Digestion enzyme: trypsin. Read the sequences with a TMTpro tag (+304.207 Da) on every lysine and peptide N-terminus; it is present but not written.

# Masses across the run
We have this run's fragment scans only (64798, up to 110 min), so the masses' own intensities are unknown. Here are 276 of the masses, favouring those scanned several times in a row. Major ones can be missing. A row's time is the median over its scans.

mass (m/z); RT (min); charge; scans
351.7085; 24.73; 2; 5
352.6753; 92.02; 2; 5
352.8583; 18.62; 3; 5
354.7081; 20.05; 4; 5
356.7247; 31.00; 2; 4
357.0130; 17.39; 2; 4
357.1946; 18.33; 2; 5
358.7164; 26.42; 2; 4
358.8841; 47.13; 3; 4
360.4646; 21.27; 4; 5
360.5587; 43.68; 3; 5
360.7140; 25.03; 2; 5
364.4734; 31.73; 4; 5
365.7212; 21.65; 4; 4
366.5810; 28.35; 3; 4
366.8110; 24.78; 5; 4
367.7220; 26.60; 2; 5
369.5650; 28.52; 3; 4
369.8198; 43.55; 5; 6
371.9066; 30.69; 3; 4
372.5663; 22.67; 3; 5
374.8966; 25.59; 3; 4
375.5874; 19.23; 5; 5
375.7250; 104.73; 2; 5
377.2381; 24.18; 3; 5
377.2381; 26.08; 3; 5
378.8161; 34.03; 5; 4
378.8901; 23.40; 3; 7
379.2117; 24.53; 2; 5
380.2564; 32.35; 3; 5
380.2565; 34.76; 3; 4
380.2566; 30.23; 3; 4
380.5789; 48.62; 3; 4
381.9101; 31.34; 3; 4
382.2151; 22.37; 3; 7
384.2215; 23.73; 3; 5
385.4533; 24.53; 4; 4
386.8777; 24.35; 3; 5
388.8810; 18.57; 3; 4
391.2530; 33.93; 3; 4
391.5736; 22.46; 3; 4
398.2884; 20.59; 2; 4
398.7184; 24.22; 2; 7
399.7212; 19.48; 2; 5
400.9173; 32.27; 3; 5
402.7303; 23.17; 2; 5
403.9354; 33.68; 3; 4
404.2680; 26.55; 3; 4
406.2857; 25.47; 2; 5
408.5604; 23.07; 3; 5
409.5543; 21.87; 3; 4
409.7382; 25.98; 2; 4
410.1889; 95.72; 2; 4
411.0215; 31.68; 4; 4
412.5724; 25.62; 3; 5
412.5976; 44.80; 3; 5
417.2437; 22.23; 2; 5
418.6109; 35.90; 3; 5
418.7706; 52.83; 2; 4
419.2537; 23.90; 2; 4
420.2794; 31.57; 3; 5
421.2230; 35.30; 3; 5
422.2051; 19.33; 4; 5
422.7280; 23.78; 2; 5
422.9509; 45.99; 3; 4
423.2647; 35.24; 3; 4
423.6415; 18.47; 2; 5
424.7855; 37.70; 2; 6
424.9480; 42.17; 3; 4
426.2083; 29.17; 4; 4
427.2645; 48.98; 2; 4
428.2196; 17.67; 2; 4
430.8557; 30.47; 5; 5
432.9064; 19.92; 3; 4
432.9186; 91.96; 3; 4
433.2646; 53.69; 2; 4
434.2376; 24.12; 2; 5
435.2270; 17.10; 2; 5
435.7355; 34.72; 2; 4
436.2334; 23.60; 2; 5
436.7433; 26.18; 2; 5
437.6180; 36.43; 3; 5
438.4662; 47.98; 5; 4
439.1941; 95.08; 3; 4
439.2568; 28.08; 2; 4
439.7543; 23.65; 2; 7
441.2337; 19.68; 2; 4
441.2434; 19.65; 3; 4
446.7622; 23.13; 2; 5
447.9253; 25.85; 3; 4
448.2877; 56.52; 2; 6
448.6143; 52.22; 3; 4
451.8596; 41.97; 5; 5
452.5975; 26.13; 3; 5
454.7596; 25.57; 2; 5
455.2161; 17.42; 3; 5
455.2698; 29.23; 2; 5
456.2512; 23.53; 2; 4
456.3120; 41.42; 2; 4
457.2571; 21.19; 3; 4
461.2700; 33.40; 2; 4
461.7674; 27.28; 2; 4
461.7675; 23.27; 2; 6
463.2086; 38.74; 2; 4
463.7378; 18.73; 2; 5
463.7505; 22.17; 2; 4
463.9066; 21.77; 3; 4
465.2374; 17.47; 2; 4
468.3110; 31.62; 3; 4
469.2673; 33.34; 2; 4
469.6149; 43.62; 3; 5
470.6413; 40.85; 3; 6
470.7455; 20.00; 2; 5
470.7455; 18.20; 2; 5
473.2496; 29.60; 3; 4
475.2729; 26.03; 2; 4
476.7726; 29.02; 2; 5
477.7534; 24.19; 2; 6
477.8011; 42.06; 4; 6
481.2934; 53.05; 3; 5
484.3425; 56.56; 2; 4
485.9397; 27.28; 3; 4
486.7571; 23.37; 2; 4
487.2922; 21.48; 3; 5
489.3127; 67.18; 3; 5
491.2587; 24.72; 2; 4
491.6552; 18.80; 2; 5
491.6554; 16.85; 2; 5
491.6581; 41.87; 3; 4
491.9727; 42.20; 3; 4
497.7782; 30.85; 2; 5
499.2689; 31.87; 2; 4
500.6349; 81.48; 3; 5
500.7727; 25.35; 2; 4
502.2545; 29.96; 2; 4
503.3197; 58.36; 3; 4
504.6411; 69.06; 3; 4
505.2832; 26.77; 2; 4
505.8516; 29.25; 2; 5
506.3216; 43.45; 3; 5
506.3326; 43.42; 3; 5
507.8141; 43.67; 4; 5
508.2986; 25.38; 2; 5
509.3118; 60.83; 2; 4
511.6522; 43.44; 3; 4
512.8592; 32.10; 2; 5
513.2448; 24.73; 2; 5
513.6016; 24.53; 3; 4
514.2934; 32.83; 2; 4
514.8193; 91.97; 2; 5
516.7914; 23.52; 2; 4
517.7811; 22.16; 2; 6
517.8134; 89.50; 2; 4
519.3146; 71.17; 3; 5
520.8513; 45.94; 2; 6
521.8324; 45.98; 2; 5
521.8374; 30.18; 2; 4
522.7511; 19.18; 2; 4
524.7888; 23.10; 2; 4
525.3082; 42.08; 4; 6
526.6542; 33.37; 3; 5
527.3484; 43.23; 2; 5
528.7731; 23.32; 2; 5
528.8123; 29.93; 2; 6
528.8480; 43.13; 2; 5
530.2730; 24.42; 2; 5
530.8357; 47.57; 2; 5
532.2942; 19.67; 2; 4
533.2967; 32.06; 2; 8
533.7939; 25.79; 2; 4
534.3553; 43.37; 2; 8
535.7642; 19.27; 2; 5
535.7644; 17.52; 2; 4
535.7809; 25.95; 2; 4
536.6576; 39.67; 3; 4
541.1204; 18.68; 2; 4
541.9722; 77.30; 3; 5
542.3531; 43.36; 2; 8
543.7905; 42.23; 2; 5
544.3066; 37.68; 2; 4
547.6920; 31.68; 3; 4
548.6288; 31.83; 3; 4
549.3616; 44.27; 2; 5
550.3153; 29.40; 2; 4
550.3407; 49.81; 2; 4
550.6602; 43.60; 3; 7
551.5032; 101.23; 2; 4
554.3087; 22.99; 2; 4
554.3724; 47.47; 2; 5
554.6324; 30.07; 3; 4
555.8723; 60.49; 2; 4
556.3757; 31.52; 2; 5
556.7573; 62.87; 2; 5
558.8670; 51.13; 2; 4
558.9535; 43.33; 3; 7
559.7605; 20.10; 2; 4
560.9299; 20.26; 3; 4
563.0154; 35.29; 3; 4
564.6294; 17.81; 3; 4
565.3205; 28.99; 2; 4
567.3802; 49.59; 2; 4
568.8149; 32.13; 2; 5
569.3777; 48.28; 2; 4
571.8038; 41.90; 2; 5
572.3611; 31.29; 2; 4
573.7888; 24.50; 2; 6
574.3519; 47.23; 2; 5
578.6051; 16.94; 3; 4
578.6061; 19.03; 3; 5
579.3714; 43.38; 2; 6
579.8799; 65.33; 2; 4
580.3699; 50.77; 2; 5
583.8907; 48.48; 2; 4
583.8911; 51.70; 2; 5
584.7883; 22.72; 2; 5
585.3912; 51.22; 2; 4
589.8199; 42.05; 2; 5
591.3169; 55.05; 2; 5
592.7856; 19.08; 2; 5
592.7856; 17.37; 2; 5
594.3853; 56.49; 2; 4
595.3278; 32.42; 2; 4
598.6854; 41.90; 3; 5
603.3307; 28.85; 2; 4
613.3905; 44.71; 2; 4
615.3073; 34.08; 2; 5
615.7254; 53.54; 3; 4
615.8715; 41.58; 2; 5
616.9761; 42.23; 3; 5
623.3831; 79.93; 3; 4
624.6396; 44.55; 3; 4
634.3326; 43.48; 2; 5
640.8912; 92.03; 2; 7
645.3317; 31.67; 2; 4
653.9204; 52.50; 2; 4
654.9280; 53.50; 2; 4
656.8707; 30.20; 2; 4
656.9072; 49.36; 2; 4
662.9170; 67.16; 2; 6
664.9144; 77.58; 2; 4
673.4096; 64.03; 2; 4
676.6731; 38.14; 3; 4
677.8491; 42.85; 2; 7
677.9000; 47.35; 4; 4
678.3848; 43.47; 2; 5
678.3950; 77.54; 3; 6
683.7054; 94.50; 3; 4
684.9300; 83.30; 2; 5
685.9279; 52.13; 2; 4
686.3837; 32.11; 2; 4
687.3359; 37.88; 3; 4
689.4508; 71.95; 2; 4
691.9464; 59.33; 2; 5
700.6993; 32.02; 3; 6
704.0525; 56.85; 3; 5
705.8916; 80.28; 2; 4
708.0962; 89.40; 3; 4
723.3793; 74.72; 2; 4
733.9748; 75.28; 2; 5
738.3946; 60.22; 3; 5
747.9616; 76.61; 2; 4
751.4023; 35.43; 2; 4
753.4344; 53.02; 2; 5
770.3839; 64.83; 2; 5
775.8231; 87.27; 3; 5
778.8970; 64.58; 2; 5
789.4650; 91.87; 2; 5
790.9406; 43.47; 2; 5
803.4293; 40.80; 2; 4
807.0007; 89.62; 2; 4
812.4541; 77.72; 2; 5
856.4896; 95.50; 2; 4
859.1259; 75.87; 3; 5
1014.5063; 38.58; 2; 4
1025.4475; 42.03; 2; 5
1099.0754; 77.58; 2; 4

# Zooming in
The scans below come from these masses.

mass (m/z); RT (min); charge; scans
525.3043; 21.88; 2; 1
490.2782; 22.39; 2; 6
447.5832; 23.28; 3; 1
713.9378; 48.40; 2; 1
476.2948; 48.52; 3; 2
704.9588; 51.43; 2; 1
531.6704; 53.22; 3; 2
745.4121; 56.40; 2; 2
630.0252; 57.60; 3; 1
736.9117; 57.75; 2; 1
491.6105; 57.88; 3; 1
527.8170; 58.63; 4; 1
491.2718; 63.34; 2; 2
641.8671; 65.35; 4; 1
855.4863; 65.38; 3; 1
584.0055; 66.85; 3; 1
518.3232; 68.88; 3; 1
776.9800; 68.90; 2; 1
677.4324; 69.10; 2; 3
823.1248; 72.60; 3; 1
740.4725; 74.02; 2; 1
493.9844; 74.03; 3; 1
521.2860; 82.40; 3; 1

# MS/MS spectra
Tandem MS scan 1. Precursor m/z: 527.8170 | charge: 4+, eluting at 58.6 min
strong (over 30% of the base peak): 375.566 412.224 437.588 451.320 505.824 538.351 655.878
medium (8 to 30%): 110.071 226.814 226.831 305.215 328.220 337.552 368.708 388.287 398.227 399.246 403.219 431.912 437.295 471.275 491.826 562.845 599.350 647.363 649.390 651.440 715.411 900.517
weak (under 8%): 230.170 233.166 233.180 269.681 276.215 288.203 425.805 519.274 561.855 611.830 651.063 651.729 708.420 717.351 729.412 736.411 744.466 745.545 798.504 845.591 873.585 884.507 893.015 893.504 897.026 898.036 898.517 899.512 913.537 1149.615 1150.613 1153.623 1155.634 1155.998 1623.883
Candidate: RVVITHNADFLSK
Reliability: confident
Annotation:
- y1, 451.320
- y2, 538.351
- y2++, 269.681
- y3, 651.440
- y4, 798.504
- y5, 913.537
- b5, 873.585
- b5++, 437.295
- b6++, 505.824
- b6+++, 337.552
- b7++, 562.845
- b7+++, 375.566
- b8+++, 399.246
- b9++, 655.878
- b9+++, 437.588
- b10++, 729.412
- b9-NH3++, 647.363
- a5, 845.591
- Imm-H, 110.071
- tag ion, 305.215

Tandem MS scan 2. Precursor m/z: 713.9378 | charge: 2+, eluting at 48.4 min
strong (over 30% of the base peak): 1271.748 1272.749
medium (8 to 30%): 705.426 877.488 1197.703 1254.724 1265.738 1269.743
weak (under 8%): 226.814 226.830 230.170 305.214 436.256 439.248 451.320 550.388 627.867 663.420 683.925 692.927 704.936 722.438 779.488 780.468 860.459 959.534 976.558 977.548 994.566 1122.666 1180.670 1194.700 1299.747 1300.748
Candidate: MLRGDVK
Reliability: probable
Annotation:
- y1, 451.320
- y2, 550.388
- y4, 722.438
- b1, 436.256
- b5, 877.488
- b5++, 439.248
- b6, 976.558
- b5-NH3, 860.459
- b6-NH3, 959.534
- precursor-H2O++, 704.936
- tag ion, 305.214

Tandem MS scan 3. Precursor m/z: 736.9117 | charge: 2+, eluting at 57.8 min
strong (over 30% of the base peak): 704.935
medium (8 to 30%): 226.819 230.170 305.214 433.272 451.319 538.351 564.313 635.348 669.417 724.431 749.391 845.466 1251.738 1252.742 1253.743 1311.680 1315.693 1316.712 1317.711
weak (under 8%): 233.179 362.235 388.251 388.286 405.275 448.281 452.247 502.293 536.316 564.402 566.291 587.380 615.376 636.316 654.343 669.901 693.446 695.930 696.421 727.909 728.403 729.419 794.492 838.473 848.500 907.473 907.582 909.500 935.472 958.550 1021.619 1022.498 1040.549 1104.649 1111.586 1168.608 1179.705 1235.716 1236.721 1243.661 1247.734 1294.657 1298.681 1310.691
Candidate: GAMANWSK
Reliability: confident
Annotation:
- y1, 451.319
- y2, 538.351
- y3, 724.431
- y4, 838.473
- y6, 1040.549
- y7, 1111.586
- b1, 362.235
- b2, 433.272
- b3, 564.313
- b4, 635.348
- b5, 749.391
- b6, 935.472
- b7, 1022.498
- a2, 405.275
- a3, 536.316
- a6, 907.473
- precursor-H2O++, 727.909
- precursor-NH3++, 728.403
- tag ion, 305.214
Another precursor seems to contribute: M(+15.99)NLTELK, 2+, precursor 736.94. Ions: y2 564.402, b2 566.291, y3 693.446, y4 794.492, y5 907.582, y6 1021.619

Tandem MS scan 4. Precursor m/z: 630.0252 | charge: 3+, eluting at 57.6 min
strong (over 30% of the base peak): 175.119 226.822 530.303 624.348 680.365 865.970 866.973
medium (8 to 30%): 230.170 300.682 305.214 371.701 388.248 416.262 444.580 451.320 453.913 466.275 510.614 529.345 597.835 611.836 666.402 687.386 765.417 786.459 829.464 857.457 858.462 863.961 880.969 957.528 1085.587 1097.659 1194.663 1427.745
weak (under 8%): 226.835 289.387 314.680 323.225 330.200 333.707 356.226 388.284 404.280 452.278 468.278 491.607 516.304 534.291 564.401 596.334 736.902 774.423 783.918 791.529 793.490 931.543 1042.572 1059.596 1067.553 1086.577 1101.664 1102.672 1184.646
Candidate: RGWVQQYHIGALR
Reliability: confident
Annotation:
- y1, 175.119
- y4, 416.262
- y5, 529.345
- y6, 666.402
- y6++, 333.707
- y7, 829.464
- y8, 957.528
- y9, 1085.587
- y10, 1184.646
- y12, 1427.745
- b5, 931.543
- b5++, 466.275
- b6, 1059.596
- b6++, 530.303
- b7++, 611.836
- b8++, 680.365
- b9++, 736.902
- b10++, 765.417
- b3-NH3, 687.386
- b4-NH3, 786.459
- b6-NH3, 1042.572
- precursor-NH3+++, 624.348
- tag ion, 305.214

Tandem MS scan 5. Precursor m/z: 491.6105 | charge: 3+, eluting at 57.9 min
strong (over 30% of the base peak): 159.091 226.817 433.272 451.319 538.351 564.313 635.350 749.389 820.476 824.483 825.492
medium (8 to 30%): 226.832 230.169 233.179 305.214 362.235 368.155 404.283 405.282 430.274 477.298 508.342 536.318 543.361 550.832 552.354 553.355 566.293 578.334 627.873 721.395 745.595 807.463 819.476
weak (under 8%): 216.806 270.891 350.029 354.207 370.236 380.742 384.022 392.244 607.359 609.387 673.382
Same neutral mass as scan 3, in a different charge state and at about the same time. Shared peaks include that scan's b1, b2, b3, b4, b5, y1 and y2.
Candidate: GAMANWSK
Reliability: confident
Annotation:
- y1, 451.319
- y2, 538.351
- b1, 362.235
- b2, 433.272
- b3, 564.313
- b4, 635.350
- b5, 749.389
- y3-NH3++, 354.207
- a2, 405.282
- a3, 536.318
- a5, 721.395
- Imm-W, 159.091
- tag ion, 305.214

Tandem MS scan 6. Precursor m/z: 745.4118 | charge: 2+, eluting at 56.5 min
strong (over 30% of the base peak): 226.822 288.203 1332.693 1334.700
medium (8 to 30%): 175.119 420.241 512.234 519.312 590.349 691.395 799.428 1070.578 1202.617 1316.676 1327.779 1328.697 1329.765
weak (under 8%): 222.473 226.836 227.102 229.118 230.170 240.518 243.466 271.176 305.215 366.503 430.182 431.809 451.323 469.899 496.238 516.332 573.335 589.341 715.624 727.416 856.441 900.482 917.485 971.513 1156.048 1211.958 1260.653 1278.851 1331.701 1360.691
Candidate: DVATPEVADIR
Reliability: confident
Annotation:
- y1, 175.119
- y2, 288.203
- y5, 573.335
- y7, 799.428
- y8, 900.482
- y9, 971.513
- y10, 1070.578
- b1, 420.241
- b2, 519.312
- b3, 590.349
- b4, 691.395
- b6, 917.485
- b9, 1202.617
- y2-NH3, 271.176
- internal PE, 227.102
- internal EV, 229.118
- internal PEVAD, 512.234
- tag ion, 305.215

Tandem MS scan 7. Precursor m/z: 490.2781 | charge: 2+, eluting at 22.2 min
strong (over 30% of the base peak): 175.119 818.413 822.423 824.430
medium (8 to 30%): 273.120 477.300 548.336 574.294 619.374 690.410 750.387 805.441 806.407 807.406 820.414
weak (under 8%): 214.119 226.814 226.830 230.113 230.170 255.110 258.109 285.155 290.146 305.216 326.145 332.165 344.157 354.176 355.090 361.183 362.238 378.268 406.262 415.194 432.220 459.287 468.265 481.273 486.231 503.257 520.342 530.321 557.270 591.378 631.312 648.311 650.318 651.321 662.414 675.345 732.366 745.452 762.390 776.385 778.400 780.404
Candidate: TAAAADR
Reliability: confident
Annotation:
- y1, 175.119
- y2, 290.146
- y3, 361.183
- y4, 432.220
- y5, 503.257
- y6, 574.294
- b1, 406.262
- b2, 477.300
- b3, 548.336
- b4, 619.374
- b5, 690.410
- b6, 805.441
- y2-NH3, 273.120
- y3-NH3, 344.157
- y4-NH3, 415.194
- y5-NH3, 486.231
- y6-NH3, 557.270
- b2-H2O, 459.287
- b3-H2O, 530.321
- a1, 378.268
- a3, 520.342
- a4, 591.378
- a5, 662.414
- precursor-H2O++, 481.273
- internal AAA, 214.119
- internal AAD, 258.109
- internal AAAA, 285.155
- tag ion, 305.216

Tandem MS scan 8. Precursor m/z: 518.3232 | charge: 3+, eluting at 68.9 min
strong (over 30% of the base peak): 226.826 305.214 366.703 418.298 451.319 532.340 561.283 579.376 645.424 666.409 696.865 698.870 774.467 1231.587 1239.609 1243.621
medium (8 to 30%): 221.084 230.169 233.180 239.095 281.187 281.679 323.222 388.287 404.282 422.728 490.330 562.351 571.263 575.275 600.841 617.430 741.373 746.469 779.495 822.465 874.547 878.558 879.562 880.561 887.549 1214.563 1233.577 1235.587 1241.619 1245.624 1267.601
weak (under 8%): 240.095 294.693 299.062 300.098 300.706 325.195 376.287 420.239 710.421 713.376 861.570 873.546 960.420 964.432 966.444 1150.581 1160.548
Candidate: LNLELSQK
Reliability: probable
Close rivals: INLELSQK [unlikely]
These differ only by I and L, which have the same mass.
Annotation, assuming the first:
- y1, 451.319
- y2, 579.376
- y3, 666.409
- y4, 779.495
- b1, 418.298
- b2, 532.340
- b3, 645.424
- b4, 774.467
- b5, 887.549
- y2-NH3, 562.351
- y2-NH3++, 281.679
- y3-NH3++, 325.195
- a3, 617.430
- a4, 746.469
- tag ion, 305.214

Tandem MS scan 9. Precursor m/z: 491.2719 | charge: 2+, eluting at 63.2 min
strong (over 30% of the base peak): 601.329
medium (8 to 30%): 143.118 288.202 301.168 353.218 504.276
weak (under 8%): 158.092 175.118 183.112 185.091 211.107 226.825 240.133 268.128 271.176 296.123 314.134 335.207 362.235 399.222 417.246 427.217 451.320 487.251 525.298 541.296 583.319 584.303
Candidate: none found

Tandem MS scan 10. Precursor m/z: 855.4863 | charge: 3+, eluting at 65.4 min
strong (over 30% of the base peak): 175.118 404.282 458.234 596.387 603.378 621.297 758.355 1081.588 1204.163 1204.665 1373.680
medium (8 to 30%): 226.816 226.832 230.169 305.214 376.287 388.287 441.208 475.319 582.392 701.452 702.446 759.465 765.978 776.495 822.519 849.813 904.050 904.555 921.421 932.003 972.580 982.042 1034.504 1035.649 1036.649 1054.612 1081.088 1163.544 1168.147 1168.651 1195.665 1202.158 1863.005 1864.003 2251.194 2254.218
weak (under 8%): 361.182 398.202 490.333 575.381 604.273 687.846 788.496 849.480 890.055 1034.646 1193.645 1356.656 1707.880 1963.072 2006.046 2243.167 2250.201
Candidate: VAQVGKPLELYHYPADR
Reliability: confident
Annotation:
- y1, 175.118
- y3, 361.182
- y4, 458.234
- y5, 621.297
- y6, 758.355
- y7, 921.421
- y8, 1034.504
- y9, 1163.544
- y11, 1373.680
- y13, 1863.005
- y13++, 932.003
- y16++, 1081.088
- b1, 404.282
- b2, 475.319
- b3, 603.378
- b4, 702.446
- b5, 759.465
- b6++, 596.387
- b8++, 701.452
- b9++, 765.978
- b10++, 822.519
- b11++, 904.050
- b12++, 972.580
- b16++, 1195.665
- y4-NH3, 441.208
- y5-NH3, 604.273
- y11-NH3, 1356.656
- a1, 376.287
- a3, 575.381
- precursor-H2O+++, 849.480
- precursor-NH3+++, 849.813
- internal GK, 490.333
- tag ion, 305.214
- b11++ M+1, 904.555
- y16++ M+1, 1081.588
- y13 M+1, 1864.003

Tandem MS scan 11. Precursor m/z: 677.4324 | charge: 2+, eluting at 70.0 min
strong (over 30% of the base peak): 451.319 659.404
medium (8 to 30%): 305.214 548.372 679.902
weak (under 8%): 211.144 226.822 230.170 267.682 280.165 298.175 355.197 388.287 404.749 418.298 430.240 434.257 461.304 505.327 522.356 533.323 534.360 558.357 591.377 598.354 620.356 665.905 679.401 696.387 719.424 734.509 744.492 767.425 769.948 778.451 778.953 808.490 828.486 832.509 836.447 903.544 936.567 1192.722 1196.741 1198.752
Candidate: LSDVLAK
Reliability: likely
Annotation:
- y1, 451.319
- y2, 522.356
- y4, 734.509
- y6, 936.567
- b1, 418.298
- b2, 505.327
- b3, 620.356
- b4, 719.424
- b5, 832.509
- b6, 903.544
- tag ion, 305.214

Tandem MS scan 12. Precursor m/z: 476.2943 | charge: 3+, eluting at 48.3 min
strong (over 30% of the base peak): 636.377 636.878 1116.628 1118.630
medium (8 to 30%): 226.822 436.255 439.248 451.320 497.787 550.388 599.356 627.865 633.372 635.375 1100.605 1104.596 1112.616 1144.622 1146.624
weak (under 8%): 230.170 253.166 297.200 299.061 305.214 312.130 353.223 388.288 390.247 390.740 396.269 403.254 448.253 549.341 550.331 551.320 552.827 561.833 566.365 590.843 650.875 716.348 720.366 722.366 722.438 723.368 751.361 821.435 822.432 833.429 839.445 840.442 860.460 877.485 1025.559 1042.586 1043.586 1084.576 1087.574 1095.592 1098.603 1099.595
The same neutral mass as scan 2, at another charge and at about the same time. Shared peaks include that scan's b1, b5, b5++, y1, y2 and y4.
Candidate: MLRGDVK
Reliability: probable
Annotation:
- y1, 451.320
- y2, 550.388
- y4, 722.438
- b1, 436.255
- b2, 549.341
- b3++, 353.223
- b5, 877.485
- b5++, 439.248
- b5-NH3, 860.460
- tag ion, 305.214

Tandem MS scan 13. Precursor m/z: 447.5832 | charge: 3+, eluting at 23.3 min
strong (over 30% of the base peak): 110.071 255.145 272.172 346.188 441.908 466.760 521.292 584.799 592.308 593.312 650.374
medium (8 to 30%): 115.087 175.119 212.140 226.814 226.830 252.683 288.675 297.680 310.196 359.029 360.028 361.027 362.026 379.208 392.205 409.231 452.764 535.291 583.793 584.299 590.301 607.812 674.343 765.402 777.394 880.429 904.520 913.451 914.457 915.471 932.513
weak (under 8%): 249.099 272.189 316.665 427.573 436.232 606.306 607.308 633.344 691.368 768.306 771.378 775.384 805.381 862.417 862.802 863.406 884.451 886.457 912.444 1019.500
Candidate: RDDLQHPR
Reliability: confident
Annotation:
- y1, 175.119
- y2, 272.172
- y3, 409.231
- y5, 650.374
- y6, 765.402
- y7, 880.429
- b2++, 288.675
- b3, 691.368
- b3++, 346.188
- b5, 932.513
- b5++, 466.760
- b6++, 535.291
- y2-NH3, 255.145
- y3-NH3, 392.205
- y5-NH3, 633.344
- y7-H2O, 862.417
- y7-NH3, 863.406
- b3-NH3, 674.343
- a5, 904.520
- precursor-NH3+++, 441.908
- internal LQH, 379.208
- Imm-H, 110.071

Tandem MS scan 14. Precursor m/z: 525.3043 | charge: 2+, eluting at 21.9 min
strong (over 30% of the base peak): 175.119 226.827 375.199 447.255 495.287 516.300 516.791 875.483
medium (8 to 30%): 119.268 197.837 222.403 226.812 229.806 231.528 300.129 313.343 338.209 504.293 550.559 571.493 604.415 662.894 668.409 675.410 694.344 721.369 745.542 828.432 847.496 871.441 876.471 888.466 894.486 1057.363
Candidate: unknown

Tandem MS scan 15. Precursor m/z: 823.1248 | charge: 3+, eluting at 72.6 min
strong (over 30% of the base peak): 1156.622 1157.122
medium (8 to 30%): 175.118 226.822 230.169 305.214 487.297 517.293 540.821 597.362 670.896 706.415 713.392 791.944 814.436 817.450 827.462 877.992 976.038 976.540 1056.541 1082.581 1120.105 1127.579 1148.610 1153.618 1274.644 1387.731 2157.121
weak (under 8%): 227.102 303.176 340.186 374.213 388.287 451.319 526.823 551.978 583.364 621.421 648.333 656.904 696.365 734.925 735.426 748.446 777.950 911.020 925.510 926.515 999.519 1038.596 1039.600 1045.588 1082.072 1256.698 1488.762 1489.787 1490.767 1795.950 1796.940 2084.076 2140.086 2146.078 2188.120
Candidate: PDMKLFAGNATPELAQR
Reliability: confident
Annotation:
- y1, 175.118
- y2, 303.176
- y3, 374.213
- y4, 487.297
- y6, 713.392
- y7, 814.436
- y9, 999.519
- y10, 1056.541
- y11, 1127.579
- y12, 1274.644
- y13, 1387.731
- y15++, 976.038
- b2, 517.293
- b3, 648.333
- b4++, 540.821
- b5++, 597.362
- b6++, 670.896
- b7++, 706.415
- b8++, 734.925
- b9++, 791.944
- b10++, 827.462
- b11++, 877.992
- b12++, 926.515
- y6-NH3, 696.365
- precursor-NH3+++, 817.450
- internal PE, 227.102
- internal PEL, 340.186
- tag ion, 305.214
- b8++ M+1, 735.426
- y15++ M+1, 976.540

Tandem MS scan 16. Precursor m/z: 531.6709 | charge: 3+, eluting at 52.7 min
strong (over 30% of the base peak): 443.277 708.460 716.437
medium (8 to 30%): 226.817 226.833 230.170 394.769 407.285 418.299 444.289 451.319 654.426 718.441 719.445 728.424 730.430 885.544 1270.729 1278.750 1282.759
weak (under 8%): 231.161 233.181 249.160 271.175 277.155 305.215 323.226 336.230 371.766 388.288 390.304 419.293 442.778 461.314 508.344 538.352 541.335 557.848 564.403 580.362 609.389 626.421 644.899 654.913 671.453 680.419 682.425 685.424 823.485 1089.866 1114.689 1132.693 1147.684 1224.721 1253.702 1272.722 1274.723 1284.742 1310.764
Candidate: RPLVN(+0.98)GSLK
Reliability: confident
Annotation:
- y1, 451.319
- y2, 564.403
- y4, 708.460
- y5, 823.485
- y8, 1132.693
- b1, 461.314
- b1++, 231.161
- b3, 671.453
- b3++, 336.230
- b5, 885.544
- b5++, 443.277
- y8-H2O, 1114.689
- y8-H2O++, 557.848
- b2-NH3++, 271.175
- b3-NH3, 654.426
- tag ion, 305.215

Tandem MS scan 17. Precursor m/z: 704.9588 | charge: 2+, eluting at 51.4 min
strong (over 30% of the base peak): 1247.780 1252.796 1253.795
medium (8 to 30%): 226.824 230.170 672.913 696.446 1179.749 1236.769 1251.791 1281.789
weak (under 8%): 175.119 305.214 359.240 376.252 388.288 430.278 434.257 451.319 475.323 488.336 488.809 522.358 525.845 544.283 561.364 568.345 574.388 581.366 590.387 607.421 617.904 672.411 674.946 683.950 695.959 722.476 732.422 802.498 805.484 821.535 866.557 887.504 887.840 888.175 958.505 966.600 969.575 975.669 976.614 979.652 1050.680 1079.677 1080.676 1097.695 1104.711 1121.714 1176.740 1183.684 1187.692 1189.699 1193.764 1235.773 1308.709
Candidate: EKLAALR
Reliability: probable
Annotation:
- y1, 175.119
- y3, 359.240
- y4, 430.278
- y6, 975.669
- y6++, 488.336
- b1, 434.257
- b2, 866.557
- b3, 979.652
- b4, 1050.680
- b4++, 525.845
- b5, 1121.714
- b5++, 561.364
- b6++, 617.904
- precursor-H2O++, 695.959
- precursor-NH3++, 696.446
- tag ion, 305.214

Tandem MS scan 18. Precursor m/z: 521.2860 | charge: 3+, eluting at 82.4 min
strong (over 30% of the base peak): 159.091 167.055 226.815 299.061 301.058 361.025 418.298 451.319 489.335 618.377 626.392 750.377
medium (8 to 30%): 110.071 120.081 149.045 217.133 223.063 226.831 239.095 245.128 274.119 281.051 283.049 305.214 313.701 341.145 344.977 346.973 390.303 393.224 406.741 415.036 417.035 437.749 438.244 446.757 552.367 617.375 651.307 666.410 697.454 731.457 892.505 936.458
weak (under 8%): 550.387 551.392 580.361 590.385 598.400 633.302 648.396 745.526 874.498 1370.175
Candidate: LAHWVEEFAR
Reliability: confident
Annotation:
- y3, 393.224
- y5, 651.307
- y6, 750.377
- y7, 936.458
- b1, 418.298
- b2, 489.335
- b3, 626.392
- b3++, 313.701
- b4++, 406.741
- y5-H2O, 633.302
- a1, 390.303
- a3, 598.400
- Imm-H, 110.071
- Imm-F, 120.081
- Imm-W, 159.091
- tag ion, 305.214
Another precursor seems to contribute: IAELAGFSVPENTK, 4+, precursor 521.80. Ions: y1 451.319, y2 552.367, b3 618.377, y3 666.410, b4 731.457, y5 892.505

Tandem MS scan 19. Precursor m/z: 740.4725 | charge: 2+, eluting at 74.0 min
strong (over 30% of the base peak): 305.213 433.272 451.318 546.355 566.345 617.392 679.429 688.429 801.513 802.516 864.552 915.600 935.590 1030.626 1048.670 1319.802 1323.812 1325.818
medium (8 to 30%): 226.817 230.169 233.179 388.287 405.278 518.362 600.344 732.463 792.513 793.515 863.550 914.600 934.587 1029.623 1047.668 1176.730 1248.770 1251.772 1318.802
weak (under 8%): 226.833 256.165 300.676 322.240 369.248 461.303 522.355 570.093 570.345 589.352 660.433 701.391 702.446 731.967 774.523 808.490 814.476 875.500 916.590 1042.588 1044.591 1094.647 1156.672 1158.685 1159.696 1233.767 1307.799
Candidate: QIAALIDK
Reliability: confident
Annotation:
- y1, 451.318
- y2, 566.345
- y3, 679.429
- y4, 792.513
- y5, 863.550
- y6, 934.587
- y7, 1047.668
- b1, 433.272
- b2, 546.355
- b3, 617.392
- b4, 688.429
- b5, 801.513
- b6, 914.600
- b7, 1029.623
- a1, 405.278
- a2, 518.362
- a4, 660.433
- internal IAA, 256.165
- internal IAAL, 369.248
- tag ion, 305.213

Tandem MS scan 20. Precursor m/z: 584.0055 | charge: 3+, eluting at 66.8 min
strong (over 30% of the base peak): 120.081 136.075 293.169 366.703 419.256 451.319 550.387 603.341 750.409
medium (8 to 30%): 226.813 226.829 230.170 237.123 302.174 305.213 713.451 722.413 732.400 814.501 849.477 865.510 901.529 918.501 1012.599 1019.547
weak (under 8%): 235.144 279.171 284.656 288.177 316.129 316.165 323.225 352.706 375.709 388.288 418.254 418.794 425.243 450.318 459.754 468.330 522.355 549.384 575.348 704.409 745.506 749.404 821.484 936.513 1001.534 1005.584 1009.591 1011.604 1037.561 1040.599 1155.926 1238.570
Candidate: NPSFVSTYVK
Reliability: confident
Annotation:
- y1, 451.319
- y2, 550.387
- y3, 713.451
- y4, 814.501
- y5, 901.529
- b1, 419.256
- b3, 603.341
- b4, 750.409
- b5, 849.477
- b6, 936.513
- b7, 1037.561
- b4-H2O, 732.400
- b6-H2O, 918.501
- b7-H2O, 1019.547
- a3, 575.348
- a4, 722.413
- a5, 821.484
- Imm-F, 120.081
- Imm-Y, 136.075
- tag ion, 305.213

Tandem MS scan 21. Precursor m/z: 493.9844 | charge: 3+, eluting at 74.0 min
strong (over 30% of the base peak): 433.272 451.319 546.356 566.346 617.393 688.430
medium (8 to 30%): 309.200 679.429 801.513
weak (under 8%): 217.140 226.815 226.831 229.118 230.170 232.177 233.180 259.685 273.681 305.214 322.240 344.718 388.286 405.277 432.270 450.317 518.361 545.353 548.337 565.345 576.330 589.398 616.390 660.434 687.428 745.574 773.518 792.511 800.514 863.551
Same neutral mass as scan 19, at another charge and at about the same time. The peaks in common include that scan's b3, b4, b5, y1, y2, y3, y4 and y5.
Candidate: QIAALIDK
Reliability: confident
Annotation:
- y1, 451.319
- y2, 566.346
- y3, 679.429
- y4, 792.511
- y5, 863.551
- b1, 433.272
- b2, 546.356
- b3, 617.393
- b4, 688.430
- b5, 801.513
- y2-H2O, 548.337
- a1, 405.277
- a2, 518.361
- a3, 589.398
- a4, 660.434
- a5, 773.518
- internal ID, 229.118
- tag ion, 305.214

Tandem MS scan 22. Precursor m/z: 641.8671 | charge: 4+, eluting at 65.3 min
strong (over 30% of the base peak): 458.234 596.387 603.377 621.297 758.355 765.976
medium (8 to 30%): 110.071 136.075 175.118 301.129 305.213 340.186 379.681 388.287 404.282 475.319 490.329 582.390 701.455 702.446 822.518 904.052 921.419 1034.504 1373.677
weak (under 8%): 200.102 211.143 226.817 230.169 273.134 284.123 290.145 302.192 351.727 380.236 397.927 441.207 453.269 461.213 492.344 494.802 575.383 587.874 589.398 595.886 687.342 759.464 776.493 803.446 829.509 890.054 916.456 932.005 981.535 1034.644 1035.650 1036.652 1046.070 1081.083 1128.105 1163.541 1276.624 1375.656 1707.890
The same neutral mass as scan 10, at another charge and at about the same time. Shared peaks include that scan's y5, y6, y7, y8, y9, y11, y13++ and y16++.
Candidate: VAQVGKPLELYHYPADR
Reliability: confident
Annotation:
- y1, 175.118
- y2, 290.145
- y4, 458.234
- y5, 621.297
- y6, 758.355
- y6++, 379.681
- y7, 921.419
- y7++, 461.213
- y8, 1034.504
- y9, 1163.541
- y10, 1276.624
- y11, 1373.677
- y11++, 687.342
- y13++, 932.005
- y14++, 981.535
- y16++, 1081.083
- b1, 404.282
- b2, 475.319
- b3, 603.377
- b4, 702.446
- b5, 759.464
- b6++, 596.387
- b8++, 701.455
- b9++, 765.976
- b10++, 822.518
- b11++, 904.052
- y4-NH3, 441.207
- b6-NH3++, 587.874
- a3, 575.383
- internal AQ, 200.102
- internal PL, 211.143
- internal YH-CO, 273.134
- internal PAD, 284.123
- internal YH, 301.129
- internal PLE, 340.186
- internal PLEL, 453.269
- internal GK, 490.329
- internal VGK, 589.398
- Imm-H, 110.071
- Imm-Y, 136.075
- tag ion, 305.213

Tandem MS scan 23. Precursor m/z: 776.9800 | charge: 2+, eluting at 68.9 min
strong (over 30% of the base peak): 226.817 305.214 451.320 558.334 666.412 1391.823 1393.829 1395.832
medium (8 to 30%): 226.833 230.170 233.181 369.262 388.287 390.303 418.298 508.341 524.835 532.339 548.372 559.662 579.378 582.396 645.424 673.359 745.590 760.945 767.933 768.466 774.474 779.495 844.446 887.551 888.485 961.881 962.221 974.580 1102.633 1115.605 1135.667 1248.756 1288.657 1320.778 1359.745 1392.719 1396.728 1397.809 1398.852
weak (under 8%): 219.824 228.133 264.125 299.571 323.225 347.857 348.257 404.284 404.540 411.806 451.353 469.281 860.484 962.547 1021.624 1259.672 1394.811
Same neutral mass as scan 8, at another charge and at about the same time. The peaks in common include scan 8's b2, b3, b4, b5, y1, y2, y3 and y4.
Candidate: LNLELSQK
Reliability: probable
Close rivals: INLELSQK [unlikely]
These differ only by I and L, which have the same mass.
Annotation, assuming the first:
- y1, 451.320
- y2, 579.378
- y3, 666.412
- y4, 779.495
- y6, 1021.624
- y7, 1135.667
- b1, 418.298
- b2, 532.339
- b3, 645.424
- b4, 774.474
- b5, 887.551
- b6, 974.580
- b7, 1102.633
- a1, 390.303
- precursor-NH3++, 768.466
- tag ion, 305.214

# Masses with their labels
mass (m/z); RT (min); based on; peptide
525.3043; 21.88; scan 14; unknown
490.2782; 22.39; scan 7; TAAAADR
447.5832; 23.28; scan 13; RDDLQHPR
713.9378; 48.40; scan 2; MLRGDVK
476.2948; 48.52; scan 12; MLRGDVK
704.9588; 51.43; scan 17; EKLAALR
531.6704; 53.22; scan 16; RPLVN(+0.98)GSLK
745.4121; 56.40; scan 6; DVATPEVADIR
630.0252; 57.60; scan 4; RGWVQQYHIGALR
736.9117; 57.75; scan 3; GAMANWSK
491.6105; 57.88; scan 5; GAMANWSK
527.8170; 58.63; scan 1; RVVITHNADFLSK
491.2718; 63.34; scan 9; unknown
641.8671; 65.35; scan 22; VAQVGKPLELYHYPADR
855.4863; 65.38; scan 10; VAQVGKPLELYHYPADR
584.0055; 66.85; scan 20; NPSFVSTYVK
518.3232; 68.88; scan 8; LNLELSQK
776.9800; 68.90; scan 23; LNLELSQK
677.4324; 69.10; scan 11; LSDVLAK (uncertain)
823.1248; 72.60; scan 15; PDMKLFAGNATPELAQR
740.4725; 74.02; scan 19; QIAALIDK
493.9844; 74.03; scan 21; QIAALIDK
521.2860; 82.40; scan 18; LAHWVEEFAR